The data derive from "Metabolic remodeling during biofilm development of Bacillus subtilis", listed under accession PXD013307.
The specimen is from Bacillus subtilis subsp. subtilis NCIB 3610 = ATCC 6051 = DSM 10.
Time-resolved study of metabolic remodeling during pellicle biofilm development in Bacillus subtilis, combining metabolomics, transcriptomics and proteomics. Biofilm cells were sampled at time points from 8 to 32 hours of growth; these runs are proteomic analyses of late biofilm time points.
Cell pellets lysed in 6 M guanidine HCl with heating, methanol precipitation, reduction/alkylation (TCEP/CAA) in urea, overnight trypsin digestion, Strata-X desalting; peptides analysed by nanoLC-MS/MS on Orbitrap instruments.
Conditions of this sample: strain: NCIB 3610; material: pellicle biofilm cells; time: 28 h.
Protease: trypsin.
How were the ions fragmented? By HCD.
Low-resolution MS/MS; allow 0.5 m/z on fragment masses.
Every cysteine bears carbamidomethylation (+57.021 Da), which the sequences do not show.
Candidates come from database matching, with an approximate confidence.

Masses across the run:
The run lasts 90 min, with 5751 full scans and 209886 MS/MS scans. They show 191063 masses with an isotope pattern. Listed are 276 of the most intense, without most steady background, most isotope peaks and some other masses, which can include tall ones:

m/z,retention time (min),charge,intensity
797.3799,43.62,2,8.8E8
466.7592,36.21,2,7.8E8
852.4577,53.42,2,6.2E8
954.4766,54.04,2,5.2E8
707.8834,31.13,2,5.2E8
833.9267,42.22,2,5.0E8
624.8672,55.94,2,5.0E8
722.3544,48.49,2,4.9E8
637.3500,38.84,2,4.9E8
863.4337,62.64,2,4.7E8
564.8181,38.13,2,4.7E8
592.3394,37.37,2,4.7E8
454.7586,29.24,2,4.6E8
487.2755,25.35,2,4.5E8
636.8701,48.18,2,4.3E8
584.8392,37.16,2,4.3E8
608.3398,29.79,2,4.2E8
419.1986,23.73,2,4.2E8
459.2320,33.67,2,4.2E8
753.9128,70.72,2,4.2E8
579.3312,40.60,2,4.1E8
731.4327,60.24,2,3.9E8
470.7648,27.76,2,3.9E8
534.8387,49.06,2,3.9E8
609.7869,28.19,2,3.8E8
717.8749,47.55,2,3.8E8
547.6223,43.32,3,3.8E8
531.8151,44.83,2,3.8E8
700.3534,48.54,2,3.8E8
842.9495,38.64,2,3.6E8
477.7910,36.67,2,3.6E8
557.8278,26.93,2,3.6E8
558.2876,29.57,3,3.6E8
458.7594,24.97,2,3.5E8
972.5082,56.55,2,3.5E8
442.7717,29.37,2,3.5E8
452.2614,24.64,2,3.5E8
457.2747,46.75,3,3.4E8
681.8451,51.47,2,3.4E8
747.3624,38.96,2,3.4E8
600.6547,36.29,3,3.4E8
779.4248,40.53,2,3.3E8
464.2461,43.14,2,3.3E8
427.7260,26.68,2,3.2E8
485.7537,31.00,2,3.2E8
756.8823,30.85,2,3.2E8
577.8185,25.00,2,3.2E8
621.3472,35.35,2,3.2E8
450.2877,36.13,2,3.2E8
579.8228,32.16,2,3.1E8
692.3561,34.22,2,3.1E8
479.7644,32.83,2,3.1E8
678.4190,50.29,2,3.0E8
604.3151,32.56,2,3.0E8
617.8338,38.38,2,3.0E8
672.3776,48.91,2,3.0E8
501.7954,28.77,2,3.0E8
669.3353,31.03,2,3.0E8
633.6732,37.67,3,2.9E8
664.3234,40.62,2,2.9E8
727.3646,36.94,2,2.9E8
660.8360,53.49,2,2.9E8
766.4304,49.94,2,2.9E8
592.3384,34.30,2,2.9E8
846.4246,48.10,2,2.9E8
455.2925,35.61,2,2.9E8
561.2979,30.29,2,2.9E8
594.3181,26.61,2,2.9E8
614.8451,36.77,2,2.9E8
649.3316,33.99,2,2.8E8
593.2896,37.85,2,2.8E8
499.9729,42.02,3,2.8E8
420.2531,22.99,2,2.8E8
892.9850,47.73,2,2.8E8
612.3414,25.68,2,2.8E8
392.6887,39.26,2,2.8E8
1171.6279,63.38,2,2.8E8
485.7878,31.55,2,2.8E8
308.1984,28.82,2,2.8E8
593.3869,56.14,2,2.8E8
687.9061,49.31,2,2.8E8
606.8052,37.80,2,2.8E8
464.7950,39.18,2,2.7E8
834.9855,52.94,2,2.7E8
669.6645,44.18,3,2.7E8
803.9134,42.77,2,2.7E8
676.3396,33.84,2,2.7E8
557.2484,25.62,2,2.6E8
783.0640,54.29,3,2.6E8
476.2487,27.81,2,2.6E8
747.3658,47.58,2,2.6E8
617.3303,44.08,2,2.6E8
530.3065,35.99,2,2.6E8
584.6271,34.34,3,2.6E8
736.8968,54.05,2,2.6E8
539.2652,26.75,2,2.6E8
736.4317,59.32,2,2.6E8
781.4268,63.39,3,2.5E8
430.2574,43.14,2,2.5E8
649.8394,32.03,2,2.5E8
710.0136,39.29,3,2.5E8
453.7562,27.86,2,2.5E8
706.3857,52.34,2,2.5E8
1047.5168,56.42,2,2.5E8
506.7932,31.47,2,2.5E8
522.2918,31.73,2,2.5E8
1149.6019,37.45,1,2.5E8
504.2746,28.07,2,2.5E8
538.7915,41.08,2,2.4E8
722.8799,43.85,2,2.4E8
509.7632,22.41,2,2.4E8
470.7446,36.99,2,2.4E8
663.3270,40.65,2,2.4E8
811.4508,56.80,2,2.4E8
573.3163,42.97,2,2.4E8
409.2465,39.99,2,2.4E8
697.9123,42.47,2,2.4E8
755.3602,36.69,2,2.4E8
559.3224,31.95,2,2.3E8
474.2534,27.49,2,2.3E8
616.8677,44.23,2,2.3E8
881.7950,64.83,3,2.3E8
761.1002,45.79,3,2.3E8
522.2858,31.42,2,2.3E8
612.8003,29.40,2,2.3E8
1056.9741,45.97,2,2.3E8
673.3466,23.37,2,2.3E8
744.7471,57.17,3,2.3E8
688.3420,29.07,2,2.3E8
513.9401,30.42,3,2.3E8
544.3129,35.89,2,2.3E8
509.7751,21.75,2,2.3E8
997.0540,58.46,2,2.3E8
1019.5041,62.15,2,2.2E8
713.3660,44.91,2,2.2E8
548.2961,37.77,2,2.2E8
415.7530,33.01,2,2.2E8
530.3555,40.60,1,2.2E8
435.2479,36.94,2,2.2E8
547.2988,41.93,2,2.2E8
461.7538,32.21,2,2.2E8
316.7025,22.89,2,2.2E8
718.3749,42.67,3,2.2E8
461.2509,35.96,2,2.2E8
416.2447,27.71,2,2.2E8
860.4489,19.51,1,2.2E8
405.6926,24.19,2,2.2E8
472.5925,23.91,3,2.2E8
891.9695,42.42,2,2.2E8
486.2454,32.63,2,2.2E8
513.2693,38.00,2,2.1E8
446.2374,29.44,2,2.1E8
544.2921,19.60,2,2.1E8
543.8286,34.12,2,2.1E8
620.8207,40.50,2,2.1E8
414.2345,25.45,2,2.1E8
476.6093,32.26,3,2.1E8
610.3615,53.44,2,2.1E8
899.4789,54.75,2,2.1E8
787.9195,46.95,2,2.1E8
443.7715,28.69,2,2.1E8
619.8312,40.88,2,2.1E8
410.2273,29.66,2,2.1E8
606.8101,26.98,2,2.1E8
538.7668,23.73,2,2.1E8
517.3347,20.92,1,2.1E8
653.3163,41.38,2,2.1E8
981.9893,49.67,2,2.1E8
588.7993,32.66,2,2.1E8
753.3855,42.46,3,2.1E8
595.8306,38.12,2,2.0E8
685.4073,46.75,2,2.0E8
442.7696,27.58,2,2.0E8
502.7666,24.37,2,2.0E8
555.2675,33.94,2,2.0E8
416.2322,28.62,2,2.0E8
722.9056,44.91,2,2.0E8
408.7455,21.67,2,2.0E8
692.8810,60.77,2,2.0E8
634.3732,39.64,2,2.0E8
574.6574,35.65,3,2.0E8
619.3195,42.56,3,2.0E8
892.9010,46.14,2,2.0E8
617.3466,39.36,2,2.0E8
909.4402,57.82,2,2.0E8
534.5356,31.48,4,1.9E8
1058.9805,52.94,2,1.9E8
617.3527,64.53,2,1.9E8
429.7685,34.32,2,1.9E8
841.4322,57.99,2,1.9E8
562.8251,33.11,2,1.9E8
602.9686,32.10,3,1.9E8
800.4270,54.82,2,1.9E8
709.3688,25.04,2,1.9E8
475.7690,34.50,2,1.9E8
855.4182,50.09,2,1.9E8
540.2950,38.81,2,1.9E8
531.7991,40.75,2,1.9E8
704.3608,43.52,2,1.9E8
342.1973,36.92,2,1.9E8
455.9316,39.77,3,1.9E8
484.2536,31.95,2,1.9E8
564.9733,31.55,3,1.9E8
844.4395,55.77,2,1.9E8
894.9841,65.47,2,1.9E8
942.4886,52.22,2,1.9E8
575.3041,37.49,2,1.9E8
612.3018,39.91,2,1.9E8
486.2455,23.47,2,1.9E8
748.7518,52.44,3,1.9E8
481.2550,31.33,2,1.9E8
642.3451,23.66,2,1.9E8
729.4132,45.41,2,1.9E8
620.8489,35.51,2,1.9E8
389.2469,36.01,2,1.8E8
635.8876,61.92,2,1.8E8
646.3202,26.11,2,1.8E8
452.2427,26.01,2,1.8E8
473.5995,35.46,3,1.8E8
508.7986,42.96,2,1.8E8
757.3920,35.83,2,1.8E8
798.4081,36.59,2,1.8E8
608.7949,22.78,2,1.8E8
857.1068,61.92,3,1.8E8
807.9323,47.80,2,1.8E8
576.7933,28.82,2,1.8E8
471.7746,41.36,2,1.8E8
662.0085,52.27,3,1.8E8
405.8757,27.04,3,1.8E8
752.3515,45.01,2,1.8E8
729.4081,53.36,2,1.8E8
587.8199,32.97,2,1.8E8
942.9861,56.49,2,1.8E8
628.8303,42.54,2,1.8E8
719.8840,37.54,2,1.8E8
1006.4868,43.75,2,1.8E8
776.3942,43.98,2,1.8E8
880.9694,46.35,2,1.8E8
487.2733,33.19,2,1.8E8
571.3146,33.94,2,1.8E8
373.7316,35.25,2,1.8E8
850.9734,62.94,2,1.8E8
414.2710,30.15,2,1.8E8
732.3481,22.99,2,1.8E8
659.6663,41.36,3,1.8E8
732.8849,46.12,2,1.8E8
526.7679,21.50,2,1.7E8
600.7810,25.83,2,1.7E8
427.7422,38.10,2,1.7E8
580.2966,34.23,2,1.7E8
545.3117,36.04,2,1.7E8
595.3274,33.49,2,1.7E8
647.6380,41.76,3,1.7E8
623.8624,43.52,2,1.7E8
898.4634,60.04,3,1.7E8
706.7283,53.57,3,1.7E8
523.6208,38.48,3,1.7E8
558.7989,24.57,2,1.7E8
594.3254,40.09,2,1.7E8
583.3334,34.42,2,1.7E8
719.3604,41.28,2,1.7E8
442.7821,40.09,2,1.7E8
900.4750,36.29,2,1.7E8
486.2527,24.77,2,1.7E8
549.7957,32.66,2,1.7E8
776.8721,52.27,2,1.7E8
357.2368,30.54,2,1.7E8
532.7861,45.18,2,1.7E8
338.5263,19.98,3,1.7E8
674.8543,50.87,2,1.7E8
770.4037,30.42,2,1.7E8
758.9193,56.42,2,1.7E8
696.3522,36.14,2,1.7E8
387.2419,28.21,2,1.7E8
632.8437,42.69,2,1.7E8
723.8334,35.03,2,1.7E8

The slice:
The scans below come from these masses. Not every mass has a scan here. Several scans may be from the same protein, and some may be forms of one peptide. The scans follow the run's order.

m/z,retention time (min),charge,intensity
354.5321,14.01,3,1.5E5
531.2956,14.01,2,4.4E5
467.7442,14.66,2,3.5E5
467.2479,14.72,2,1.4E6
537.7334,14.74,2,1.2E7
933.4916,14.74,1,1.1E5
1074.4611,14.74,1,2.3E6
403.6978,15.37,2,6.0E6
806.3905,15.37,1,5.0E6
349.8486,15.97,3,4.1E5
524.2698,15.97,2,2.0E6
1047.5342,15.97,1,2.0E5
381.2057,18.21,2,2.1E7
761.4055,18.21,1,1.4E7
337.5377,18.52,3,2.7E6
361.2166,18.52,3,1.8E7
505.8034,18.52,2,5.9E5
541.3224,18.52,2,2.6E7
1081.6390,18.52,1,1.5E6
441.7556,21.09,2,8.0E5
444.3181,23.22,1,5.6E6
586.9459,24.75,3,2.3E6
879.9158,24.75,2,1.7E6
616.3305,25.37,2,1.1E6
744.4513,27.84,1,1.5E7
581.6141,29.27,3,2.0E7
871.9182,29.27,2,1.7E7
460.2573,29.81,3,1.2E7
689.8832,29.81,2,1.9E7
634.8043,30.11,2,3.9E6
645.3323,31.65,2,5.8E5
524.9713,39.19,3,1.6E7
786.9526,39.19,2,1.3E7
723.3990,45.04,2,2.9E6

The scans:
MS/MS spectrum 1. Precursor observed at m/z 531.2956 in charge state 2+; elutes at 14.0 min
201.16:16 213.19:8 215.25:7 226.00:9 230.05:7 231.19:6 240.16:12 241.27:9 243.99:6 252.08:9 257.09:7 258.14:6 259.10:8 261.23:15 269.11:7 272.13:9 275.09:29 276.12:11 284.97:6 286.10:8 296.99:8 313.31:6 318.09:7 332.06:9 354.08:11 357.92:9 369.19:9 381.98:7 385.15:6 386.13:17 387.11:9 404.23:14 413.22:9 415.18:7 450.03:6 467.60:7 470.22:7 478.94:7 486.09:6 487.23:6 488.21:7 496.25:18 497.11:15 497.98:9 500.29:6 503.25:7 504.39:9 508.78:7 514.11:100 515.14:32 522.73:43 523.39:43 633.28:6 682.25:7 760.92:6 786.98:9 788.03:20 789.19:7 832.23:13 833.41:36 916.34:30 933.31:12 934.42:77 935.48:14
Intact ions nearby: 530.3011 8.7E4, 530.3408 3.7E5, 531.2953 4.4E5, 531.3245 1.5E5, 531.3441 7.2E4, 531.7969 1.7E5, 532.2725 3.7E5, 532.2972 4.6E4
Proposed sequence: KTAEEVEKK, 99%
Source protein: Foldase protein PrsA (prsA, P24327)
Identified fragments: 275.09 -> y2+, 404.23 -> y3+, 503.25 -> y4+, 252.08 -> y4++, 832.23 -> y7+, 933.31 -> y8+, 230.05 -> b2+, 257.09 -> y2-H2O+, 386.13 -> y3-H2O+, 486.09 -> y4-NH3+, 916.34 -> y8-NH3+

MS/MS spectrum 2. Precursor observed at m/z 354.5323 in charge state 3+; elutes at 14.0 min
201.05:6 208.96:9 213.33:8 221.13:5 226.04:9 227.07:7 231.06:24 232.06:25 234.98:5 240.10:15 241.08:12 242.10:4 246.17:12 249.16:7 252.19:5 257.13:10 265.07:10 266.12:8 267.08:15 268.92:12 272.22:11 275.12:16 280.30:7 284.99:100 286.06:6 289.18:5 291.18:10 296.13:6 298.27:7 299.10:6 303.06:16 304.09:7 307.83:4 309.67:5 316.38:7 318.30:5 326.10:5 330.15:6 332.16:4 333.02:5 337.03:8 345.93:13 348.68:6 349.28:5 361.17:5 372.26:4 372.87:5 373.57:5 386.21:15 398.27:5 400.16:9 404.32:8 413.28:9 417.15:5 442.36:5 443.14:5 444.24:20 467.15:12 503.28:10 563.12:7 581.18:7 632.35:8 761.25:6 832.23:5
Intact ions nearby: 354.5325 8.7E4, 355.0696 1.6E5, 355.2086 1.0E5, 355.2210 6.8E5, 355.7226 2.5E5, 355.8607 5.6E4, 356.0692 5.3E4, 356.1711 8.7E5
The same neutral mass as scan 1, at another charge and at about the same time. Recurring here: scan 1's y2+, y3+, y4+ and y4++.
Proposed sequence: KTAEEVEKK, 99%
Source protein: Foldase protein PrsA (prsA, P24327)
Identified fragments: 275.12 -> y2+, 404.32 -> y3+, 503.28 -> y4+, 252.19 -> y4++, 632.35 -> y5+, 761.25 -> y6+, 467.15 -> y8++, 280.30 -> b5++, 257.13 -> y2-H2O+, 386.21 -> y3-H2O+

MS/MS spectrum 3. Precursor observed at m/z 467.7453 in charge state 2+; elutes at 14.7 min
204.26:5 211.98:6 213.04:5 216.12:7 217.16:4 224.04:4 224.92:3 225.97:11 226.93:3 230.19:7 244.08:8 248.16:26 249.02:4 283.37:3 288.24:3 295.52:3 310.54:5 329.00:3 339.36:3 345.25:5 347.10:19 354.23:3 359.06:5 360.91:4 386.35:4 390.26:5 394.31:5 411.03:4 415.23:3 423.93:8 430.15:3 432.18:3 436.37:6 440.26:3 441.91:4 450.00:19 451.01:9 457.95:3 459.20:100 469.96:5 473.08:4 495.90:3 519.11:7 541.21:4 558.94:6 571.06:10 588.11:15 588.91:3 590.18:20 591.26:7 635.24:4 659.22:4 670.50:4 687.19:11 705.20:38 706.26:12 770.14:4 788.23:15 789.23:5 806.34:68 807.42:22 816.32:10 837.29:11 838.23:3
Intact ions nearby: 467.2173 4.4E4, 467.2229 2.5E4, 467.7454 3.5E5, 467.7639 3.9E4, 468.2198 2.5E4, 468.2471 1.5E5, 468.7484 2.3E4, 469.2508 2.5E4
Proposed sequence: KTDAGDVTK, 99%
Source protein: Foldase protein PrsA (prsA, P24327)
Identified fragments: 248.16 -> y2+, 347.10 -> y3+, 519.11 -> y5+, 590.18 -> y6+, 705.20 -> y7+, 806.34 -> y8+, 473.08 -> b5+, 588.11 -> b6+, 687.19 -> b7+, 788.23 -> b8+, 211.98 -> b2-H2O+, 571.06 -> b6-NH3+, 659.22 -> a7+, 588.91 -> b6+ isotope, 591.26 -> y6+ isotope, 706.26 -> y7+ isotope, 807.42 -> y8+ isotope

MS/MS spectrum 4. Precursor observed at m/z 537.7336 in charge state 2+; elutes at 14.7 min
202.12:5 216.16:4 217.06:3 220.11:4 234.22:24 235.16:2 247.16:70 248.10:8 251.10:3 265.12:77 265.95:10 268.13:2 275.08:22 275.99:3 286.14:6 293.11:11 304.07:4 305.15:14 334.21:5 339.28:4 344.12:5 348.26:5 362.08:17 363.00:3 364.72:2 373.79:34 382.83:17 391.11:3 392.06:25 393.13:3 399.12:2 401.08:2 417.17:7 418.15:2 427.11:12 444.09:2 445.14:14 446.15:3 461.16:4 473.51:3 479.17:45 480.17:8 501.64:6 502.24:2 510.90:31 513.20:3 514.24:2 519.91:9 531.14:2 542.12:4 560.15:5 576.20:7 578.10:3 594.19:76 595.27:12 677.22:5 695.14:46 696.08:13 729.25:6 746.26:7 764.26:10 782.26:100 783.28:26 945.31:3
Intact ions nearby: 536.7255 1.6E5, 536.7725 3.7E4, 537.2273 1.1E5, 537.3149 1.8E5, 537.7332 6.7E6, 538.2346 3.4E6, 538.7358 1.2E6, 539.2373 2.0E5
Proposed sequence: EYSTDSSASK, 99%
Source protein: Foldase protein PrsA (prsA, P24327)
Identified fragments: 234.22 -> y2+, 305.15 -> y3+, 392.06 -> y4+, 479.17 -> y5+, 594.19 -> y6+, 695.14 -> y7+, 782.26 -> y8+, 945.31 -> y9+, 293.11 -> b2+, 216.16 -> y2-H2O+, 461.16 -> y5-H2O+, 576.20 -> y6-H2O+, 677.22 -> y7-H2O+, 764.26 -> y8-H2O+, 382.83 -> y8-H2O++, 275.08 -> b2-H2O+, 362.08 -> b3-H2O+, 578.10 -> b5-H2O+, 265.12 -> a2+, 363.00 -> b3-H2O+ isotope, 393.13 -> y4+ isotope, 480.17 -> y5+ isotope, 595.27 -> y6+ isotope, 696.08 -> y7+ isotope, 783.28 -> y8+ isotope

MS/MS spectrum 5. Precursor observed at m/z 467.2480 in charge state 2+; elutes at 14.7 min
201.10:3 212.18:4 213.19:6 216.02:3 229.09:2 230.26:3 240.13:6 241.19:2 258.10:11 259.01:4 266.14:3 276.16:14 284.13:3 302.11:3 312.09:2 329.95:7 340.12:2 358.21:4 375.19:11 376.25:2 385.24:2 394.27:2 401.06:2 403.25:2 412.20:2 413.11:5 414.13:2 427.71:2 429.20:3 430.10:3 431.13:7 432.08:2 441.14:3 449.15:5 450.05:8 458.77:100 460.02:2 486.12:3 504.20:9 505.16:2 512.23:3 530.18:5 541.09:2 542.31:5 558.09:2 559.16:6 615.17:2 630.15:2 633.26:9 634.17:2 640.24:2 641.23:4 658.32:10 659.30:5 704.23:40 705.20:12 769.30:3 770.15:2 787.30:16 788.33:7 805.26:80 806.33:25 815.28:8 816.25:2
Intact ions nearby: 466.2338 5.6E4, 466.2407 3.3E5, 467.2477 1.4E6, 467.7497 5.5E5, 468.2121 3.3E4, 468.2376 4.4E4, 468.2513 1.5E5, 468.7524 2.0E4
Relative to scan 2, the neutral mass is about 128.09 Da lighter. Shifted by that mass: scan 2's y3+ to 276.16 (y2+ here), y4+ to 375.19 (y3+ here), y5+ to 504.20 (y4+ here), y6+ to 633.26 (y5+ here).
Proposed sequence: KTAEEVEK, 99%
Source protein: Foldase protein PrsA (prsA, P24327)
Identified fragments: 276.16 -> y2+, 375.19 -> y3+, 504.20 -> y4+, 633.26 -> y5+, 704.23 -> y6+, 805.26 -> y7+, 559.16 -> b5+, 658.32 -> b6+, 787.30 -> b7+, 258.10 -> y2-H2O+, 358.21 -> y3-NH3+, 486.12 -> y4-H2O+, 284.13 -> b3-NH3+, 412.20 -> b4-H2O+, 413.11 -> b4-NH3+, 640.24 -> b6-H2O+, 641.23 -> b6-NH3+, 769.30 -> b7-H2O+, 376.25 -> y3+ isotope, 505.16 -> y4+ isotope, 634.17 -> y5+ isotope, 659.30 -> b6+ isotope, 705.20 -> y6+ isotope, 806.33 -> y7+ isotope

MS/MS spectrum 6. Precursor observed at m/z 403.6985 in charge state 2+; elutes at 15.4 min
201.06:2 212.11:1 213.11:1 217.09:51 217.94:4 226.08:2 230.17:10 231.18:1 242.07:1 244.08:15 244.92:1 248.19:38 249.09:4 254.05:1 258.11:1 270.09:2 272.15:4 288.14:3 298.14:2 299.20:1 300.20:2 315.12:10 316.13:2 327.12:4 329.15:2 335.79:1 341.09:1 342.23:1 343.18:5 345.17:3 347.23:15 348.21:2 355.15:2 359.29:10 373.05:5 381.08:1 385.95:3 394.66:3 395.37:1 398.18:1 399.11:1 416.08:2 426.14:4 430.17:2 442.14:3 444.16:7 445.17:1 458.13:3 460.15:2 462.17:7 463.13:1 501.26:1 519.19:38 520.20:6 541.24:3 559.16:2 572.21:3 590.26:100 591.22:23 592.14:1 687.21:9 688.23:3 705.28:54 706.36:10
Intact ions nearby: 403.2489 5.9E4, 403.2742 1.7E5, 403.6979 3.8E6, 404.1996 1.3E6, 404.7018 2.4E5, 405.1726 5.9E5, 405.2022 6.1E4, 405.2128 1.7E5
Relative to scan 3, this peptide measures about 128.09 Da lighter. The peaks in common include that scan's y2+, y3+, y5+, y6+ and y7+. Shifted by that mass: scan 3's b5+ to 345.17 (b4+ here), b7+ to 559.16 (b6+ here).
Proposed sequence: TDAGDVTK, 99%
Source protein: Foldase protein PrsA (prsA, P24327)
Identified fragments: 248.19 -> y2+, 347.23 -> y3+, 462.17 -> y4+, 519.19 -> y5+, 590.26 -> y6+, 705.28 -> y7+, 217.09 -> b2+, 288.14 -> b3+, 345.17 -> b4+, 559.16 -> b6+, 230.17 -> y2-H2O+, 444.16 -> y4-H2O+, 572.21 -> y6-H2O+, 687.21 -> y7-H2O+, 270.09 -> b3-H2O+, 327.12 -> b4-H2O+, 442.14 -> b5-H2O+, 541.24 -> b6-H2O+, 394.66 -> prec-H2O++, 463.13 -> y4+ isotope, 520.20 -> y5+ isotope, 591.22 -> y6+ isotope, 706.36 -> y7+ isotope

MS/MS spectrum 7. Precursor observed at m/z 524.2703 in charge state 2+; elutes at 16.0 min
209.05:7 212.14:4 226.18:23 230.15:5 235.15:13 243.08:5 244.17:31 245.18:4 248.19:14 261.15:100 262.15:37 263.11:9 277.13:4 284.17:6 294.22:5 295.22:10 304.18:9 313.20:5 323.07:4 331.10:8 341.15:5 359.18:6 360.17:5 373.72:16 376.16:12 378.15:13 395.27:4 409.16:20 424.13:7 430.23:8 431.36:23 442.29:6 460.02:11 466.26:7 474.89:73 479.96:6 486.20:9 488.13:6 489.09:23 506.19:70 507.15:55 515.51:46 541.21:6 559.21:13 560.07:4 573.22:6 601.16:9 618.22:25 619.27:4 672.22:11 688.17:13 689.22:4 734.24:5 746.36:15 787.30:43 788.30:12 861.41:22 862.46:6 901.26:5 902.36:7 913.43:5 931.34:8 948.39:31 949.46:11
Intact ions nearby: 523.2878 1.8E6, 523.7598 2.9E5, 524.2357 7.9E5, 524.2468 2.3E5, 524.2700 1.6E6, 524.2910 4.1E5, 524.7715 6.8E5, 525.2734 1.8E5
Proposed sequence: VSDKEIDNK, 99%
Source protein: Foldase protein PrsA (prsA, P24327)
Identified fragments: 261.15 -> y2+, 376.16 -> y3+, 489.09 -> y4+, 618.22 -> y5+, 746.36 -> y6+, 373.72 -> y6++, 861.41 -> y7+, 431.36 -> y7++, 948.39 -> y8+, 474.89 -> y8++, 430.23 -> b4+, 559.21 -> b5+, 672.22 -> b6+, 787.30 -> b7+, 901.26 -> b8+, 243.08 -> y2-H2O+, 359.18 -> y3-NH3+, 931.34 -> y8-NH3+, 284.17 -> b3-H2O+, 541.21 -> b5-H2O+, 515.51 -> prec-H2O++, 560.07 -> b5+ isotope, 619.27 -> y5+ isotope, 788.30 -> b7+ isotope, 862.46 -> y7+ isotope, 949.46 -> y8+ isotope

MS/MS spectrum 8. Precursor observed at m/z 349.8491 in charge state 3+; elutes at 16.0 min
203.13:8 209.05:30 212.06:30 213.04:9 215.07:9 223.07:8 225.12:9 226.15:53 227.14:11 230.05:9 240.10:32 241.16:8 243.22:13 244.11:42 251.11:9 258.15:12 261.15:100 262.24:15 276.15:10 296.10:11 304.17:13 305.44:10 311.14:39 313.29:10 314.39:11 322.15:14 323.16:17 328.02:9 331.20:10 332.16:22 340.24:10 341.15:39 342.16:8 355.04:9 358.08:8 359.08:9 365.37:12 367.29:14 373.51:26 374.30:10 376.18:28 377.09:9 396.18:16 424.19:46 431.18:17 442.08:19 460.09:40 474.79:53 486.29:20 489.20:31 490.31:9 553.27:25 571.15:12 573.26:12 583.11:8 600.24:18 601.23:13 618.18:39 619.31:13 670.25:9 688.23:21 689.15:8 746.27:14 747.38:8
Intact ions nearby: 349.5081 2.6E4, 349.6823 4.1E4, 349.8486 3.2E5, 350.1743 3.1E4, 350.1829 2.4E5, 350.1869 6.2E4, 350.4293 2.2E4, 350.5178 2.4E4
Same neutral mass as scan 7, in a different charge state and at about the same time. The peaks in common include scan 7's y2+, y3+, y4+, y5+, y6+, y7++ and y8++.
Proposed sequence: VSDKEIDNK, 99%
Source protein: Foldase protein PrsA (prsA, P24327)
Identified fragments: 261.15 -> y2+, 376.18 -> y3+, 489.20 -> y4+, 618.18 -> y5+, 746.27 -> y6+, 431.18 -> y7++, 474.79 -> y8++, 358.08 -> y3-H2O+, 377.09 -> y3+ isotope, 490.31 -> y4+ isotope, 619.31 -> y5+ isotope, 747.38 -> y6+ isotope

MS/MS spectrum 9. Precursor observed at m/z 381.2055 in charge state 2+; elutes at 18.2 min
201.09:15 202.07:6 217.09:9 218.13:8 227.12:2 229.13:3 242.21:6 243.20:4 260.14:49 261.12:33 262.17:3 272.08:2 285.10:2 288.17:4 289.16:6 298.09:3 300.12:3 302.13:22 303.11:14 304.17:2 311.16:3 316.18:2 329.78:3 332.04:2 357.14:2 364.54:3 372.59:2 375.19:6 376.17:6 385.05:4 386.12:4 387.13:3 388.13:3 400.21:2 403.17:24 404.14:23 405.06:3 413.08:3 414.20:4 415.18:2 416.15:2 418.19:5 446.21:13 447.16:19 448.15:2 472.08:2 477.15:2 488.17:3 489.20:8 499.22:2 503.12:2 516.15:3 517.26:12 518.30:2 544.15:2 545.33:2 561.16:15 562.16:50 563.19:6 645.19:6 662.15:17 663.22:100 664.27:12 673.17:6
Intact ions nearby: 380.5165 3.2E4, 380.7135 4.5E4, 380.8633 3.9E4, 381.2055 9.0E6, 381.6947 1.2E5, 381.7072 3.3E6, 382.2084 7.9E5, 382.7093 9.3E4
Proposed sequence: VTDADIK, 85%
Source protein: Foldase protein PrsA (prsA, P24327)
Identified fragments: 260.14 -> y2+, 375.19 -> y3+, 446.21 -> y4+, 561.16 -> y5+, 662.15 -> y6+, 201.09 -> b2+, 242.21 -> y2-H2O+, 298.09 -> b3-H2O+, 288.17 -> a3+

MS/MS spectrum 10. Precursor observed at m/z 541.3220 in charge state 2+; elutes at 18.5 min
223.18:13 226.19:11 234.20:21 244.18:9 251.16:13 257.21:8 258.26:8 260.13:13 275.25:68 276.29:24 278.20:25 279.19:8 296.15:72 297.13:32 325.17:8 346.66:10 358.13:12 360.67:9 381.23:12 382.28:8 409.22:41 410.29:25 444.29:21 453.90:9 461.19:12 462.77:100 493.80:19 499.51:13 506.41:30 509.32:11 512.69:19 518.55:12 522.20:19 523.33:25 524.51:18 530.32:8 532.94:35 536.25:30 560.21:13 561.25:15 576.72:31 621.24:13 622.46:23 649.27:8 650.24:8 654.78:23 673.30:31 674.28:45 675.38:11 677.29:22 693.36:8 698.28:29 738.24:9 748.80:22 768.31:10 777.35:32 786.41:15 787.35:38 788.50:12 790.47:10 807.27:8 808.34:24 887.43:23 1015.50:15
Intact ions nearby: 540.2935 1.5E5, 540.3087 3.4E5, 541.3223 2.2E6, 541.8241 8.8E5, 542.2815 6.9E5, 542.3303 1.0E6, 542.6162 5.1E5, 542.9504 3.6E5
Proposed sequence: ASHILVADKK, 99%
Source protein: Foldase protein PrsA (prsA, P24327)
Identified fragments: 275.25 -> y2+, 461.19 -> y4+, 560.21 -> y5+, 673.30 -> y6+, 786.41 -> y7+, 462.77 -> y8++, 296.15 -> b3+, 409.22 -> b4+, 522.20 -> b5+, 621.24 -> b6+, 807.27 -> b8+, 257.21 -> y2-H2O+, 258.26 -> y2-NH3+, 444.29 -> y4-NH3+, 278.20 -> b3-H2O+, 381.23 -> a4+

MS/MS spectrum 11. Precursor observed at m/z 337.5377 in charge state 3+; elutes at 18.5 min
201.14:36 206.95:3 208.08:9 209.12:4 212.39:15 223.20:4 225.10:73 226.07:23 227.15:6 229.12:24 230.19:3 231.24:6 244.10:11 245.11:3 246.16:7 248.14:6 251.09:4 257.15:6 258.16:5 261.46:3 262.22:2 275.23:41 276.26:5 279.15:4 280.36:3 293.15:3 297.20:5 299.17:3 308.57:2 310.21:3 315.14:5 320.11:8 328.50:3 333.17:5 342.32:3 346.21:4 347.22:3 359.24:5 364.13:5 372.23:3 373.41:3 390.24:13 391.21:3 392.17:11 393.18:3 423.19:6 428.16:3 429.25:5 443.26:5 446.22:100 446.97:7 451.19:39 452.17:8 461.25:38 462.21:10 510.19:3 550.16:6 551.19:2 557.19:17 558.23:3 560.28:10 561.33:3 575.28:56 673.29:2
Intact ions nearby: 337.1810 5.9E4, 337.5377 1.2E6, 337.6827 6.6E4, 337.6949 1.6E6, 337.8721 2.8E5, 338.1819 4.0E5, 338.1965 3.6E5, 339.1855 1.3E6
Against scan 10, the neutral mass is about 71.04 Da lighter. The two peak together, so the shorter may have broken off the longer in the ion source. Recurring here: that scan's y2+, y4+ and y5+. Moved by the same mass: scan 10's b3+ to 225.10 (b2+ here), b5+ to 451.19 (b4+ here).
Proposed sequence: SHILVADKK, 99%
Source protein: Foldase protein PrsA (prsA, P24327)
Identified fragments: 275.23 -> y2+, 390.24 -> y3+, 461.25 -> y4+, 560.28 -> y5+, 225.10 -> b2+, 451.19 -> b4+, 372.23 -> y3-H2O+, 320.11 -> b3-H2O+, 310.21 -> a3+, 391.21 -> y3+ isotope, 452.17 -> b4+ isotope, 561.33 -> y5+ isotope

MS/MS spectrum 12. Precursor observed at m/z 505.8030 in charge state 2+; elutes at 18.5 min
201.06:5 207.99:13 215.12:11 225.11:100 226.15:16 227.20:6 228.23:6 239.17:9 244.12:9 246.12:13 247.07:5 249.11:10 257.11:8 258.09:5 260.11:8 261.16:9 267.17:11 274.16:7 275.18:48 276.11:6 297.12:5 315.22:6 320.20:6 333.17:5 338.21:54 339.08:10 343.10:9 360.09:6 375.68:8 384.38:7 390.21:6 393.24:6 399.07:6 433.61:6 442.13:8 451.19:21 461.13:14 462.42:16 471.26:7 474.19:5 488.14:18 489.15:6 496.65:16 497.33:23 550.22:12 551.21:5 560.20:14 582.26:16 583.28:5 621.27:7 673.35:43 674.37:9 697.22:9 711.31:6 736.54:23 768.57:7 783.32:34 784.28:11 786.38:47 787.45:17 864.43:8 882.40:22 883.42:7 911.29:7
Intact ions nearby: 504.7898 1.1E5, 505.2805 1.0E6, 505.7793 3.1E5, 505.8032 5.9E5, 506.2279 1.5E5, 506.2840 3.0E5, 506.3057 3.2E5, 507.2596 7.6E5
Same neutral mass as scan 11, in a different charge state and at about the same time. Shared peaks include that scan's b2+, b4+, y2+, y3+, y4+ and y5+.
Proposed sequence: SHILVADKK, 99%
Source protein: Foldase protein PrsA (prsA, P24327)
Identified fragments: 275.18 -> y2+, 390.21 -> y3+, 461.13 -> y4+, 560.20 -> y5+, 673.35 -> y6+, 786.38 -> y7+, 462.42 -> y8++, 225.11 -> b2+, 338.21 -> b3+, 451.19 -> b4+, 550.22 -> b5+, 621.27 -> b6+, 864.43 -> b8+, 257.11 -> y2-H2O+, 768.57 -> y7-H2O+, 320.20 -> b3-H2O+, 496.65 -> prec-H2O++, 551.21 -> b5+ isotope, 674.37 -> y6+ isotope, 787.45 -> y7+ isotope

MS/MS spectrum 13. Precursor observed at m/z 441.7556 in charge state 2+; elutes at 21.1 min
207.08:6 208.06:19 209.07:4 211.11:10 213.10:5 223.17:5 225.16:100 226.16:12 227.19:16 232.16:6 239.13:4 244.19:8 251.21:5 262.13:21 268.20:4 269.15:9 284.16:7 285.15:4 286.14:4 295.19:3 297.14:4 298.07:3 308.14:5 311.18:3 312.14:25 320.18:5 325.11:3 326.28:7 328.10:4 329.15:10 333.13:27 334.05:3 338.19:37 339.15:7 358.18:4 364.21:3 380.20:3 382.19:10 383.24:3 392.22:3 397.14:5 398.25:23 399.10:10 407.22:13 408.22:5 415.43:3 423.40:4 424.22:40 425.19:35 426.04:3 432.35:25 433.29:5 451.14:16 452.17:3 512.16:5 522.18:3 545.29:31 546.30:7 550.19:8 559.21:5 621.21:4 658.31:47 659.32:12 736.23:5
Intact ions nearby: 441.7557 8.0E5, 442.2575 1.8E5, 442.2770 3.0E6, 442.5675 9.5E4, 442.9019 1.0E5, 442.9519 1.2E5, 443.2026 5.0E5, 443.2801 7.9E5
Against scan 11, this peptide measures about 128.09 Da lighter. Recurring here: that scan's b2+ and b4+. Moved by the same mass: scan 11's y3+ to 262.13 (y2+ here), y4+ to 333.13 (y3+ here), y5+ to 432.35 (y4+ here).
Proposed sequence: SHILVADK, 99%
Source protein: Foldase protein PrsA (prsA, P24327)
Identified fragments: 262.13 -> y2+, 333.13 -> y3+, 432.35 -> y4+, 545.29 -> y5+, 658.31 -> y6+, 398.25 -> y7++, 225.16 -> b2+, 338.19 -> b3+, 451.14 -> b4+, 550.19 -> b5+, 621.21 -> b6+, 736.23 -> b7+, 207.08 -> b2-H2O+, 320.18 -> b3-H2O+, 452.17 -> b4+ isotope, 546.30 -> y5+ isotope, 659.32 -> y6+ isotope

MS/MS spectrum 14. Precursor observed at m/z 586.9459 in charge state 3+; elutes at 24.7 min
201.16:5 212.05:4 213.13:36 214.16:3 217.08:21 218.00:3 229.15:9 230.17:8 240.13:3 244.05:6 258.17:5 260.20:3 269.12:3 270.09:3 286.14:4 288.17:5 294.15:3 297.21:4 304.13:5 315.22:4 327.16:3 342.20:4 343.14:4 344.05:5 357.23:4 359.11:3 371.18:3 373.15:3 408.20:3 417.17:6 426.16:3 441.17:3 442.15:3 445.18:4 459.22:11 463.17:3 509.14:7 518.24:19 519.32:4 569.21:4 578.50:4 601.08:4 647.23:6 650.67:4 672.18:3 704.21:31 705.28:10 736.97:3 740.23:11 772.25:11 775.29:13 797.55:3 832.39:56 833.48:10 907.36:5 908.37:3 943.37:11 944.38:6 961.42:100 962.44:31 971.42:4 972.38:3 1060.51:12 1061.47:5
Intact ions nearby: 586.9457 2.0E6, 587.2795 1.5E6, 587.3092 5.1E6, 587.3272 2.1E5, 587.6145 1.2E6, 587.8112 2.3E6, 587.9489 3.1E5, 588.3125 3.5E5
Proposed sequence: TDAGDVTKGELYTNM(ox)K, 90%
Source protein: Foldase protein PrsA (prsA, P24327)
Identified fragments: 294.15 -> y2+, 408.20 -> y3+, 509.14 -> y4+, 672.18 -> y5+, 971.42 -> y8+, 772.25 -> y14++, 217.08 -> b2+, 288.17 -> b3+, 327.16 -> b4-H2O+, 260.20 -> a3+, 972.38 -> y8+ isotope

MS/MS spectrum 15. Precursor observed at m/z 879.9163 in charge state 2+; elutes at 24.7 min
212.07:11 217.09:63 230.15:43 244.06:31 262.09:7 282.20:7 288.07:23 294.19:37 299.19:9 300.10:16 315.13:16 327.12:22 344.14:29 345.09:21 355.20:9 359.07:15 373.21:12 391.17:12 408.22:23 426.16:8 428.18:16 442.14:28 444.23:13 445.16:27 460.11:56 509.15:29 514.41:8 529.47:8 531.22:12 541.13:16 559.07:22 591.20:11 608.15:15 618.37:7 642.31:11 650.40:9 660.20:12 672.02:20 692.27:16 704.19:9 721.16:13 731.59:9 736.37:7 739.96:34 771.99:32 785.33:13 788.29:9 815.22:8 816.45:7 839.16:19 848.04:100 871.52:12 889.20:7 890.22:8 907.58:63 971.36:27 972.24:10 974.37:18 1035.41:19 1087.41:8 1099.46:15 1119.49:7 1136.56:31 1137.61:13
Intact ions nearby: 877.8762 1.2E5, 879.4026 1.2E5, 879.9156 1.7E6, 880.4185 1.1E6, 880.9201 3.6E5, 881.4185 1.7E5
Same neutral mass as scan 14, at another charge and at about the same time. The peaks in common include that scan's b2+, b3+, y2+, y3+, y4+, y8+ and y14++.
Proposed sequence: TDAGDVTKGELYTNM(ox)K, 99%
Source protein: Foldase protein PrsA (prsA, P24327)
Identified fragments: 294.19 -> y2+, 408.22 -> y3+, 509.15 -> y4+, 785.33 -> y6+, 971.36 -> y8+, 1099.46 -> y9+, 650.40 -> y11++, 736.37 -> y13++, 771.99 -> y14++, 217.09 -> b2+, 288.07 -> b3+, 345.09 -> b4+, 460.11 -> b5+, 559.07 -> b6+, 660.20 -> b7+, 788.29 -> b8+, 974.37 -> b10+, 1087.41 -> b11+, 327.12 -> b4-H2O+, 442.14 -> b5-H2O+, 541.13 -> b6-H2O+, 642.31 -> b7-H2O+, 531.22 -> a6+, 972.24 -> y8+ isotope

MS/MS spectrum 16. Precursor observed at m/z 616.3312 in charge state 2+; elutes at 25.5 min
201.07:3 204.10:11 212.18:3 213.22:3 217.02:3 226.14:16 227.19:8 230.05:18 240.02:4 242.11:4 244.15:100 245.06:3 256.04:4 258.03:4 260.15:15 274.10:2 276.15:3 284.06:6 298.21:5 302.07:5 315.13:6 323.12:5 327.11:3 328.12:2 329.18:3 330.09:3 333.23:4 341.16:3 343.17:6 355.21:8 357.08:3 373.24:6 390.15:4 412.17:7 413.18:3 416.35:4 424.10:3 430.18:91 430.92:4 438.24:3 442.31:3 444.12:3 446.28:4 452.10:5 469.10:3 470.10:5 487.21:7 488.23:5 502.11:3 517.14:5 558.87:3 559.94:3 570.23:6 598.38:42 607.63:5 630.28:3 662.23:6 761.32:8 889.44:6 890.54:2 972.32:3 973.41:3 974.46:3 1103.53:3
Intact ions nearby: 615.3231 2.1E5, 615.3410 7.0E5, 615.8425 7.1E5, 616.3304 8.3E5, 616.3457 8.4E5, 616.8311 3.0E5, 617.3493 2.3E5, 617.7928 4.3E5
Relative to scan 9, the neutral mass is about 470.25 Da heavier. Recurring here: scan 9's y2+, y4+ and y6+.
Proposed sequence: DNIKVTDADIK, 99%
Source protein: Foldase protein PrsA (prsA, P24327)
Identified fragments: 260.15 -> y2+, 446.28 -> y4+, 662.23 -> y6+, 761.32 -> y7+, 889.44 -> y8+, 230.05 -> b2+, 343.17 -> b3+, 570.23 -> b5+, 972.32 -> b9+, 242.11 -> y2-H2O+, 315.13 -> a3+, 890.54 -> y8+ isotope

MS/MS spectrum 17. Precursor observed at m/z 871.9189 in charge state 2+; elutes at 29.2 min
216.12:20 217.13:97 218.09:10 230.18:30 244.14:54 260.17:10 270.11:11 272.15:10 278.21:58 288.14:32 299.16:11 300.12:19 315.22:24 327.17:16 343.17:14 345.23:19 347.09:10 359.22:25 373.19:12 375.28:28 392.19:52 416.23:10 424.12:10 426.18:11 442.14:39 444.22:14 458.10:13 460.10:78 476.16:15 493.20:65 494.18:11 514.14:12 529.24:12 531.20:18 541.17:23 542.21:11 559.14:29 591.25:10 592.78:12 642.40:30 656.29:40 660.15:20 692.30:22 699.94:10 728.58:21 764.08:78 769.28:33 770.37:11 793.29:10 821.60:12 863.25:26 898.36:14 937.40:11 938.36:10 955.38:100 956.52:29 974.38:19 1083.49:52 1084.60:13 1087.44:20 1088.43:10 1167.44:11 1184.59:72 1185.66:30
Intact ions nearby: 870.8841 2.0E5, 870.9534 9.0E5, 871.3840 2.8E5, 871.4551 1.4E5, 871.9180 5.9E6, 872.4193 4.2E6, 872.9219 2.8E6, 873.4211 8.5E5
Compared with scan 14, this peptide measures about 15.99 Da lighter. The peaks in common include that scan's b2+ and b3+. Shifted by that mass: that scan's y2+ to 278.21, y3+ to 392.19, y4+ to 493.20, y5+ to 656.29, y8+ to 955.38.
Proposed sequence: TDAGDVTKGELYTNMK, 99%
Source protein: Foldase protein PrsA (prsA, P24327)
Identified fragments: 278.21 -> y2+, 392.19 -> y3+, 493.20 -> y4+, 656.29 -> y5+, 769.28 -> y6+, 898.36 -> y7+, 955.38 -> y8+, 1083.49 -> y9+, 1184.59 -> y10+, 592.78 -> y10++, 699.94 -> y12++, 728.58 -> y13++, 764.08 -> y14++, 821.60 -> y15++, 217.13 -> b2+, 288.14 -> b3+, 345.23 -> b4+, 460.10 -> b5+, 559.14 -> b6+, 660.15 -> b7+, 974.38 -> b10+, 1087.44 -> b11+, 476.16 -> y4-NH3+, 937.40 -> y8-H2O+, 270.11 -> b3-H2O+, 327.17 -> b4-H2O+, 442.14 -> b5-H2O+, 541.17 -> b6-H2O+, 531.20 -> a6+, 260.17 -> a3+ or y2-H2O+, 494.18 -> y4+ isotope, 956.52 -> y8+ isotope, 1084.60 -> y9+ isotope, 1088.43 -> b11+ isotope, 1185.66 -> y10+ isotope

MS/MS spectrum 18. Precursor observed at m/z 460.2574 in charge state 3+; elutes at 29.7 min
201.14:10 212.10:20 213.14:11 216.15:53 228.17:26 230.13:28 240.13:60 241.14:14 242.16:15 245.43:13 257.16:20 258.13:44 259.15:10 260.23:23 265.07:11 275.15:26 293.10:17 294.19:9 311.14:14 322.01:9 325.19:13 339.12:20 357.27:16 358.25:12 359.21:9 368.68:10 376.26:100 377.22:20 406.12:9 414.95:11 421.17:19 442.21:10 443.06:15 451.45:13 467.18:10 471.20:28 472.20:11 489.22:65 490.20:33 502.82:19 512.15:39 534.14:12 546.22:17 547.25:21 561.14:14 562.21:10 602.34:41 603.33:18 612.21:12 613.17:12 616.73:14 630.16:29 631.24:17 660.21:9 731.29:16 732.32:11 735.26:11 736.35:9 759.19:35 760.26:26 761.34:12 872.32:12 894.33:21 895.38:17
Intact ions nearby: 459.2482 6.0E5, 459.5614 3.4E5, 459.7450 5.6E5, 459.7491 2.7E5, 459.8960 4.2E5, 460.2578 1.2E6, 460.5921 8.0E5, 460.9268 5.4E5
Proposed sequence: EQVKYELLTQK, 99%
Source protein: Foldase protein PrsA (prsA, P24327)
Identified fragments: 275.15 -> y2+, 376.26 -> y3+, 489.22 -> y4+, 602.34 -> y5+, 731.29 -> y6+, 894.33 -> y7+, 512.15 -> y8++, 258.13 -> b2+, 257.16 -> y2-H2O+, 240.13 -> b2-H2O+, 339.12 -> b3-H2O+, 467.18 -> b4-H2O+, 230.13 -> a2+, 357.27 -> b3+ or y6-H2O++, 377.22 -> y3+ isotope, 603.33 -> y5+ isotope

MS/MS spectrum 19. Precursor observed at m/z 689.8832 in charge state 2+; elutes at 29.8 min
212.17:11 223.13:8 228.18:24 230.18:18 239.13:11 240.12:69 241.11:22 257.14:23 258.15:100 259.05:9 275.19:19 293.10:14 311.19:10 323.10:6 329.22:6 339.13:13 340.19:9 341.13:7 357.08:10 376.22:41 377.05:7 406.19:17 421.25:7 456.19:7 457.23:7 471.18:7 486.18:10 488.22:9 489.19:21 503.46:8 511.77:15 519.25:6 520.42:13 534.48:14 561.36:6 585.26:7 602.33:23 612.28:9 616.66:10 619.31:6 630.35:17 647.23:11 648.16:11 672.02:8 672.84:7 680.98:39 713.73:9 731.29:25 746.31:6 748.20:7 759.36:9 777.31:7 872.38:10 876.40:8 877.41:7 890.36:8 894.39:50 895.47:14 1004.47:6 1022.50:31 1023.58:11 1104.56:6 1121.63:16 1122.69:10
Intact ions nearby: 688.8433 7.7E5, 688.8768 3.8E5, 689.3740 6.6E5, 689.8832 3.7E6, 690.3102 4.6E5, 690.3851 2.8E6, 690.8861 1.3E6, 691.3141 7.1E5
The same neutral mass as scan 18, at another charge and at about the same time. Recurring here: scan 18's b2+, y2+, y3+, y4+, y5+, y6+, y7+ and y8++.
Proposed sequence: EQVKYELLTQK, 99%
Source protein: Foldase protein PrsA (prsA, P24327)
Identified fragments: 275.19 -> y2+, 376.22 -> y3+, 489.19 -> y4+, 602.33 -> y5+, 731.29 -> y6+, 894.39 -> y7+, 1022.50 -> y8+, 511.77 -> y8++, 1121.63 -> y9+, 561.36 -> y9++, 258.15 -> b2+, 357.08 -> b3+, 777.31 -> b6+, 890.36 -> b7+, 257.14 -> y2-H2O+, 471.18 -> y4-H2O+, 585.26 -> y5-NH3+, 876.40 -> y7-H2O+, 1004.47 -> y8-H2O+, 240.12 -> b2-H2O+, 339.13 -> b3-H2O+, 630.35 -> b5-H2O+, 759.36 -> b6-H2O+, 872.38 -> b7-H2O+, 230.18 -> a2+, 329.22 -> a3+, 457.23 -> a4+, 680.98 -> prec-H2O++, 377.05 -> y3+ isotope, 895.47 -> y7+ isotope, 1023.58 -> y8+ isotope, 1122.69 -> y9+ isotope

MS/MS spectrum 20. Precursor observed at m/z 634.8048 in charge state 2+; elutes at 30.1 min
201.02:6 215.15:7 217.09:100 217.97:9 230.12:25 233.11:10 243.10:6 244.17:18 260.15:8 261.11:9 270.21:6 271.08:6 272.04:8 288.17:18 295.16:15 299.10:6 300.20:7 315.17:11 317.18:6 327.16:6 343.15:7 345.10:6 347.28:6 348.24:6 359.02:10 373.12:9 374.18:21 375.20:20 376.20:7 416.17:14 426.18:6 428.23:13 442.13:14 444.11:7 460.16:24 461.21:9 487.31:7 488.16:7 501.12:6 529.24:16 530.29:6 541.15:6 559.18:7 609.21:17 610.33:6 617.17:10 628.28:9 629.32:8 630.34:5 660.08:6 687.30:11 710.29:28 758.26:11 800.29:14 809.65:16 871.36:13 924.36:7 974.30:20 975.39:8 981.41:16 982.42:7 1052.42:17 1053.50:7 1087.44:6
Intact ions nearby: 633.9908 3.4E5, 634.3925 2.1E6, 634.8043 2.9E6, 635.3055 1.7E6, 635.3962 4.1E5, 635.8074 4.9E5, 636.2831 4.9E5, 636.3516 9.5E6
Compared with scan 6, this peptide measures about 462.21 Da heavier. Shared peaks include that scan's b2+, b3+, b4+ and b6+. Shifted by that mass: that scan's y2+ to 710.29 (y6+ here), y3+ to 809.65 (y7+ here), y4+ to 924.36 (y8+ here), y5+ to 981.41 (y9+ here), y6+ to 1052.42 (y10+ here).
Proposed sequence: TDAGDVTKGELY, 99%
Source protein: Foldase protein PrsA (prsA, P24327)
Identified fragments: 295.16 -> y2+, 609.21 -> y5+, 710.29 -> y6+, 809.65 -> y7+, 924.36 -> y8+, 981.41 -> y9+, 1052.42 -> y10+, 217.09 -> b2+, 288.17 -> b3+, 345.10 -> b4+, 460.16 -> b5+, 559.18 -> b6+, 660.08 -> b7+, 974.30 -> b10+, 1087.44 -> b11+, 270.21 -> b3-H2O+, 327.16 -> b4-H2O+, 442.13 -> b5-H2O+, 541.15 -> b6-H2O+, 260.15 -> a3+, 317.18 -> a4+, 461.21 -> b5+ isotope, 610.33 -> y5+ isotope, 975.39 -> b10+ isotope, 982.42 -> y9+ isotope, 1053.50 -> y10+ isotope

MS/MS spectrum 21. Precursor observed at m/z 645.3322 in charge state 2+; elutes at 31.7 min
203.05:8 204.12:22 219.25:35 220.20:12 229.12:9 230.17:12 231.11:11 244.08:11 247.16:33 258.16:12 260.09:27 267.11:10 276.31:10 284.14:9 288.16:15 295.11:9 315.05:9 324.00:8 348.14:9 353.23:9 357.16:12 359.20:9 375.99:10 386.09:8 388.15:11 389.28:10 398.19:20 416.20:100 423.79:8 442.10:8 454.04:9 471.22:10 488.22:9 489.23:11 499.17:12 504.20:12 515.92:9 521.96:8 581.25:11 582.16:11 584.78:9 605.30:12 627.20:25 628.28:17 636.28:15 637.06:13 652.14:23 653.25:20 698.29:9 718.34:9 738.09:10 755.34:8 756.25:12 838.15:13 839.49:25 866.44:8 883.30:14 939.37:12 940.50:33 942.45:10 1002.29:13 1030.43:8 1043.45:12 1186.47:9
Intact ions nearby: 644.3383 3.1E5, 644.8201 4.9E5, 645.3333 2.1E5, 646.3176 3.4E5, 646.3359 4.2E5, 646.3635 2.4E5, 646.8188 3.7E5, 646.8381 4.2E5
Proposed sequence: DNIKVTDDEIK, 40%; else M(ox)FEAIGHEVIK, 5%
Source protein: a variant or close relative of Foldase protein PrsA (prsA, P24327), if the peptide is right
Identified fragments, taking the likeliest candidate: 260.09 -> y2+, 504.20 -> y4+, 230.17 -> b2+, 471.22 -> b4+, 1030.43 -> b9+, 315.05 -> a3+, 636.28 -> prec-H2O++

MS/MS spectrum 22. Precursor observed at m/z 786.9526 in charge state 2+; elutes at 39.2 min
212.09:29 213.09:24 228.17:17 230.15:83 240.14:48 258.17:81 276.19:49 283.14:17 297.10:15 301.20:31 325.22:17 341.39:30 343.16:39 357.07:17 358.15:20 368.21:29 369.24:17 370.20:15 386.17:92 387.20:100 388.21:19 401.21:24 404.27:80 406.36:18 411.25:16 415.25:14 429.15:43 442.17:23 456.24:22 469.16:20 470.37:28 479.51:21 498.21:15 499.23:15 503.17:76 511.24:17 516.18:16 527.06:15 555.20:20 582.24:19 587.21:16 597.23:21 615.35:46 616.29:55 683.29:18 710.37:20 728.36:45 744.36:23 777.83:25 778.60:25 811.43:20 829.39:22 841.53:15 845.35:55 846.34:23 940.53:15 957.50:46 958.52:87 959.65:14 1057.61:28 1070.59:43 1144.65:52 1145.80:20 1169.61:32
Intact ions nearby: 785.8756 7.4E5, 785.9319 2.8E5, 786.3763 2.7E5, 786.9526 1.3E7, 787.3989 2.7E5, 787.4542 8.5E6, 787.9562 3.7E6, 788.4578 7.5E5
Proposed sequence: KTAGASVLTQLVQEK, 99%
Source protein: Foldase protein PrsA (prsA, P24327)
Identified fragments: 276.19 -> y2+, 404.27 -> y3+, 503.17 -> y4+, 616.29 -> y5+, 744.36 -> y6+, 845.35 -> y7+, 958.52 -> y8+, 1057.61 -> y9+, 1144.65 -> y10+, 230.15 -> b2+, 301.20 -> b3+, 358.15 -> b4+, 429.15 -> b5+, 516.18 -> b6+, 615.35 -> b7+, 728.36 -> b8+, 829.39 -> b9+, 957.50 -> b10+, 1070.59 -> b11+, 1169.61 -> b12+, 387.20 -> y3-NH3+, 212.09 -> b2-H2O+, 283.14 -> b3-H2O+, 411.25 -> b5-H2O+, 498.21 -> b6-H2O+, 499.23 -> b6-NH3+, 597.23 -> b7-H2O+, 710.37 -> b8-H2O+, 811.43 -> b9-H2O+, 401.21 -> a5+, 940.53 -> b10-NH3+ or y8-H2O+, 777.83 -> prec-H2O++, 388.21 -> y3-NH3+ isotope, 846.34 -> y7+ isotope, 959.65 -> y8+ isotope, 1145.80 -> y10+ isotope

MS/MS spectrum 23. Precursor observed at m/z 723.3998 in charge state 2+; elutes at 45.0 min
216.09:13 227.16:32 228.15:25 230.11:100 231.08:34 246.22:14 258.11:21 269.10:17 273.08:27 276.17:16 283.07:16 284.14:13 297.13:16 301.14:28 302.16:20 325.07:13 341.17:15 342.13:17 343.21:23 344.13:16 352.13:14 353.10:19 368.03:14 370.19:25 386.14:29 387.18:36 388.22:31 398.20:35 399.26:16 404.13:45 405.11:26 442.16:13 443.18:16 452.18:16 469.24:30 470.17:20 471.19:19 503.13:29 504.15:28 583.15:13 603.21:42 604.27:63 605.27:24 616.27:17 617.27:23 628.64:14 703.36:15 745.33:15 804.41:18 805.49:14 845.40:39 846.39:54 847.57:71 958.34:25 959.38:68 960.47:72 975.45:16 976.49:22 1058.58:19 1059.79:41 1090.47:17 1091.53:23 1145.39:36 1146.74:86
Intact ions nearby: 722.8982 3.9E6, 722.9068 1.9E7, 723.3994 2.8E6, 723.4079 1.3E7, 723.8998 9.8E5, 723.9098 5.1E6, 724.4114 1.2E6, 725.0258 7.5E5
Compared with scan 22, this peptide measures about 127.11 Da lighter. The peaks in common include that scan's y2+, y3+, y4+ and y5+.
Proposed sequence: TAGASVLTQ(deam)LVQEK, 70%; else TAGASVLTQLVQ(deam)EK, 25%
Source protein: Foldase protein PrsA (prsA, P24327)
Identified fragments, taking the likeliest candidate: 276.17 -> y2+, 404.13 -> y3+, 503.13 -> y4+, 616.27 -> y5+, 745.33 -> y6+, 846.39 -> y7+, 959.38 -> y8+, 1058.58 -> y9+, 1145.39 -> y10+, 230.11 -> b3+, 301.14 -> b4+, 258.11 -> y2-H2O+, 386.14 -> y3-H2O+, 283.07 -> b4-H2O+, 370.19 -> b5-H2O+, 469.24 -> b6-H2O+, 273.08 -> a4+

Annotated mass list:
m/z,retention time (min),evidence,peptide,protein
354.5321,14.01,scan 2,KTAEEVEKK,prsA
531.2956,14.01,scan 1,KTAEEVEKK,prsA
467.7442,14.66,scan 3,KTDAGDVTK,prsA
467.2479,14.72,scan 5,KTAEEVEK,prsA
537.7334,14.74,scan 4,EYSTDSSASK,prsA
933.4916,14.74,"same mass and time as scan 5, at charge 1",KTAEEVEK,prsA
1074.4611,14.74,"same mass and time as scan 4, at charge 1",EYSTDSSASK,prsA
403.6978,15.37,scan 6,TDAGDVTK,prsA
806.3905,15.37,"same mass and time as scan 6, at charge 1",TDAGDVTK,prsA
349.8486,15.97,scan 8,VSDKEIDNK,prsA
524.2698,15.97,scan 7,VSDKEIDNK,prsA
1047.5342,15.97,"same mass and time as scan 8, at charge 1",VSDKEIDNK,prsA
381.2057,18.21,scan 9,VTDADIK,prsA
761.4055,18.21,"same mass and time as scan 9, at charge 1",VTDADIK,prsA
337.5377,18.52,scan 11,SHILVADKK,prsA
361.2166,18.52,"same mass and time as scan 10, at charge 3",ASHILVADKK,prsA
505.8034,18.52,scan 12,SHILVADKK,prsA
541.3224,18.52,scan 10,ASHILVADKK,prsA
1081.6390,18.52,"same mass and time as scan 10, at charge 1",ASHILVADKK,prsA
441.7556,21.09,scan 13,SHILVADK,prsA
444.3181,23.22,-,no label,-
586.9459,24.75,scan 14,TDAGDVTKGELYTNM(ox)K,prsA
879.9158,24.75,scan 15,TDAGDVTKGELYTNM(ox)K,prsA
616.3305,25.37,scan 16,DNIKVTDADIK,prsA
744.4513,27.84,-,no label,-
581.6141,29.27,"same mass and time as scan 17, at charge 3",TDAGDVTKGELYTNMK,prsA
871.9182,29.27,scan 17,TDAGDVTKGELYTNMK,prsA
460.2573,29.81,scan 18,EQVKYELLTQK,prsA
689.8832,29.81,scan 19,EQVKYELLTQK,prsA
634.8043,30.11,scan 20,TDAGDVTKGELY,prsA
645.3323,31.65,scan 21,DNIKVTDDEIK (only a guess),"a variant or close relative of prsA, if the peptide is right"
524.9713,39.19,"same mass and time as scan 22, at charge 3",KTAGASVLTQLVQEK,prsA
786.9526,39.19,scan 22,KTAGASVLTQLVQEK,prsA
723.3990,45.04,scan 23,TAGASVLTQ(deam)LVQEK (site uncertain),prsA

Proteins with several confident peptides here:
- Scans 1, 2, 3, 4, 5, 6, 7, 8, 9, 10, 11, 12, 13, 14, 15, 16, 17, 18, 19, 20, 22 and 23: 16 peptides of Foldase protein PrsA (prsA, P24327). These scans cover residues 30-61, 69-77, 103-113, 117-127, 139-156 and 169-178 of its 292 residues. Scan 21 may belong here too.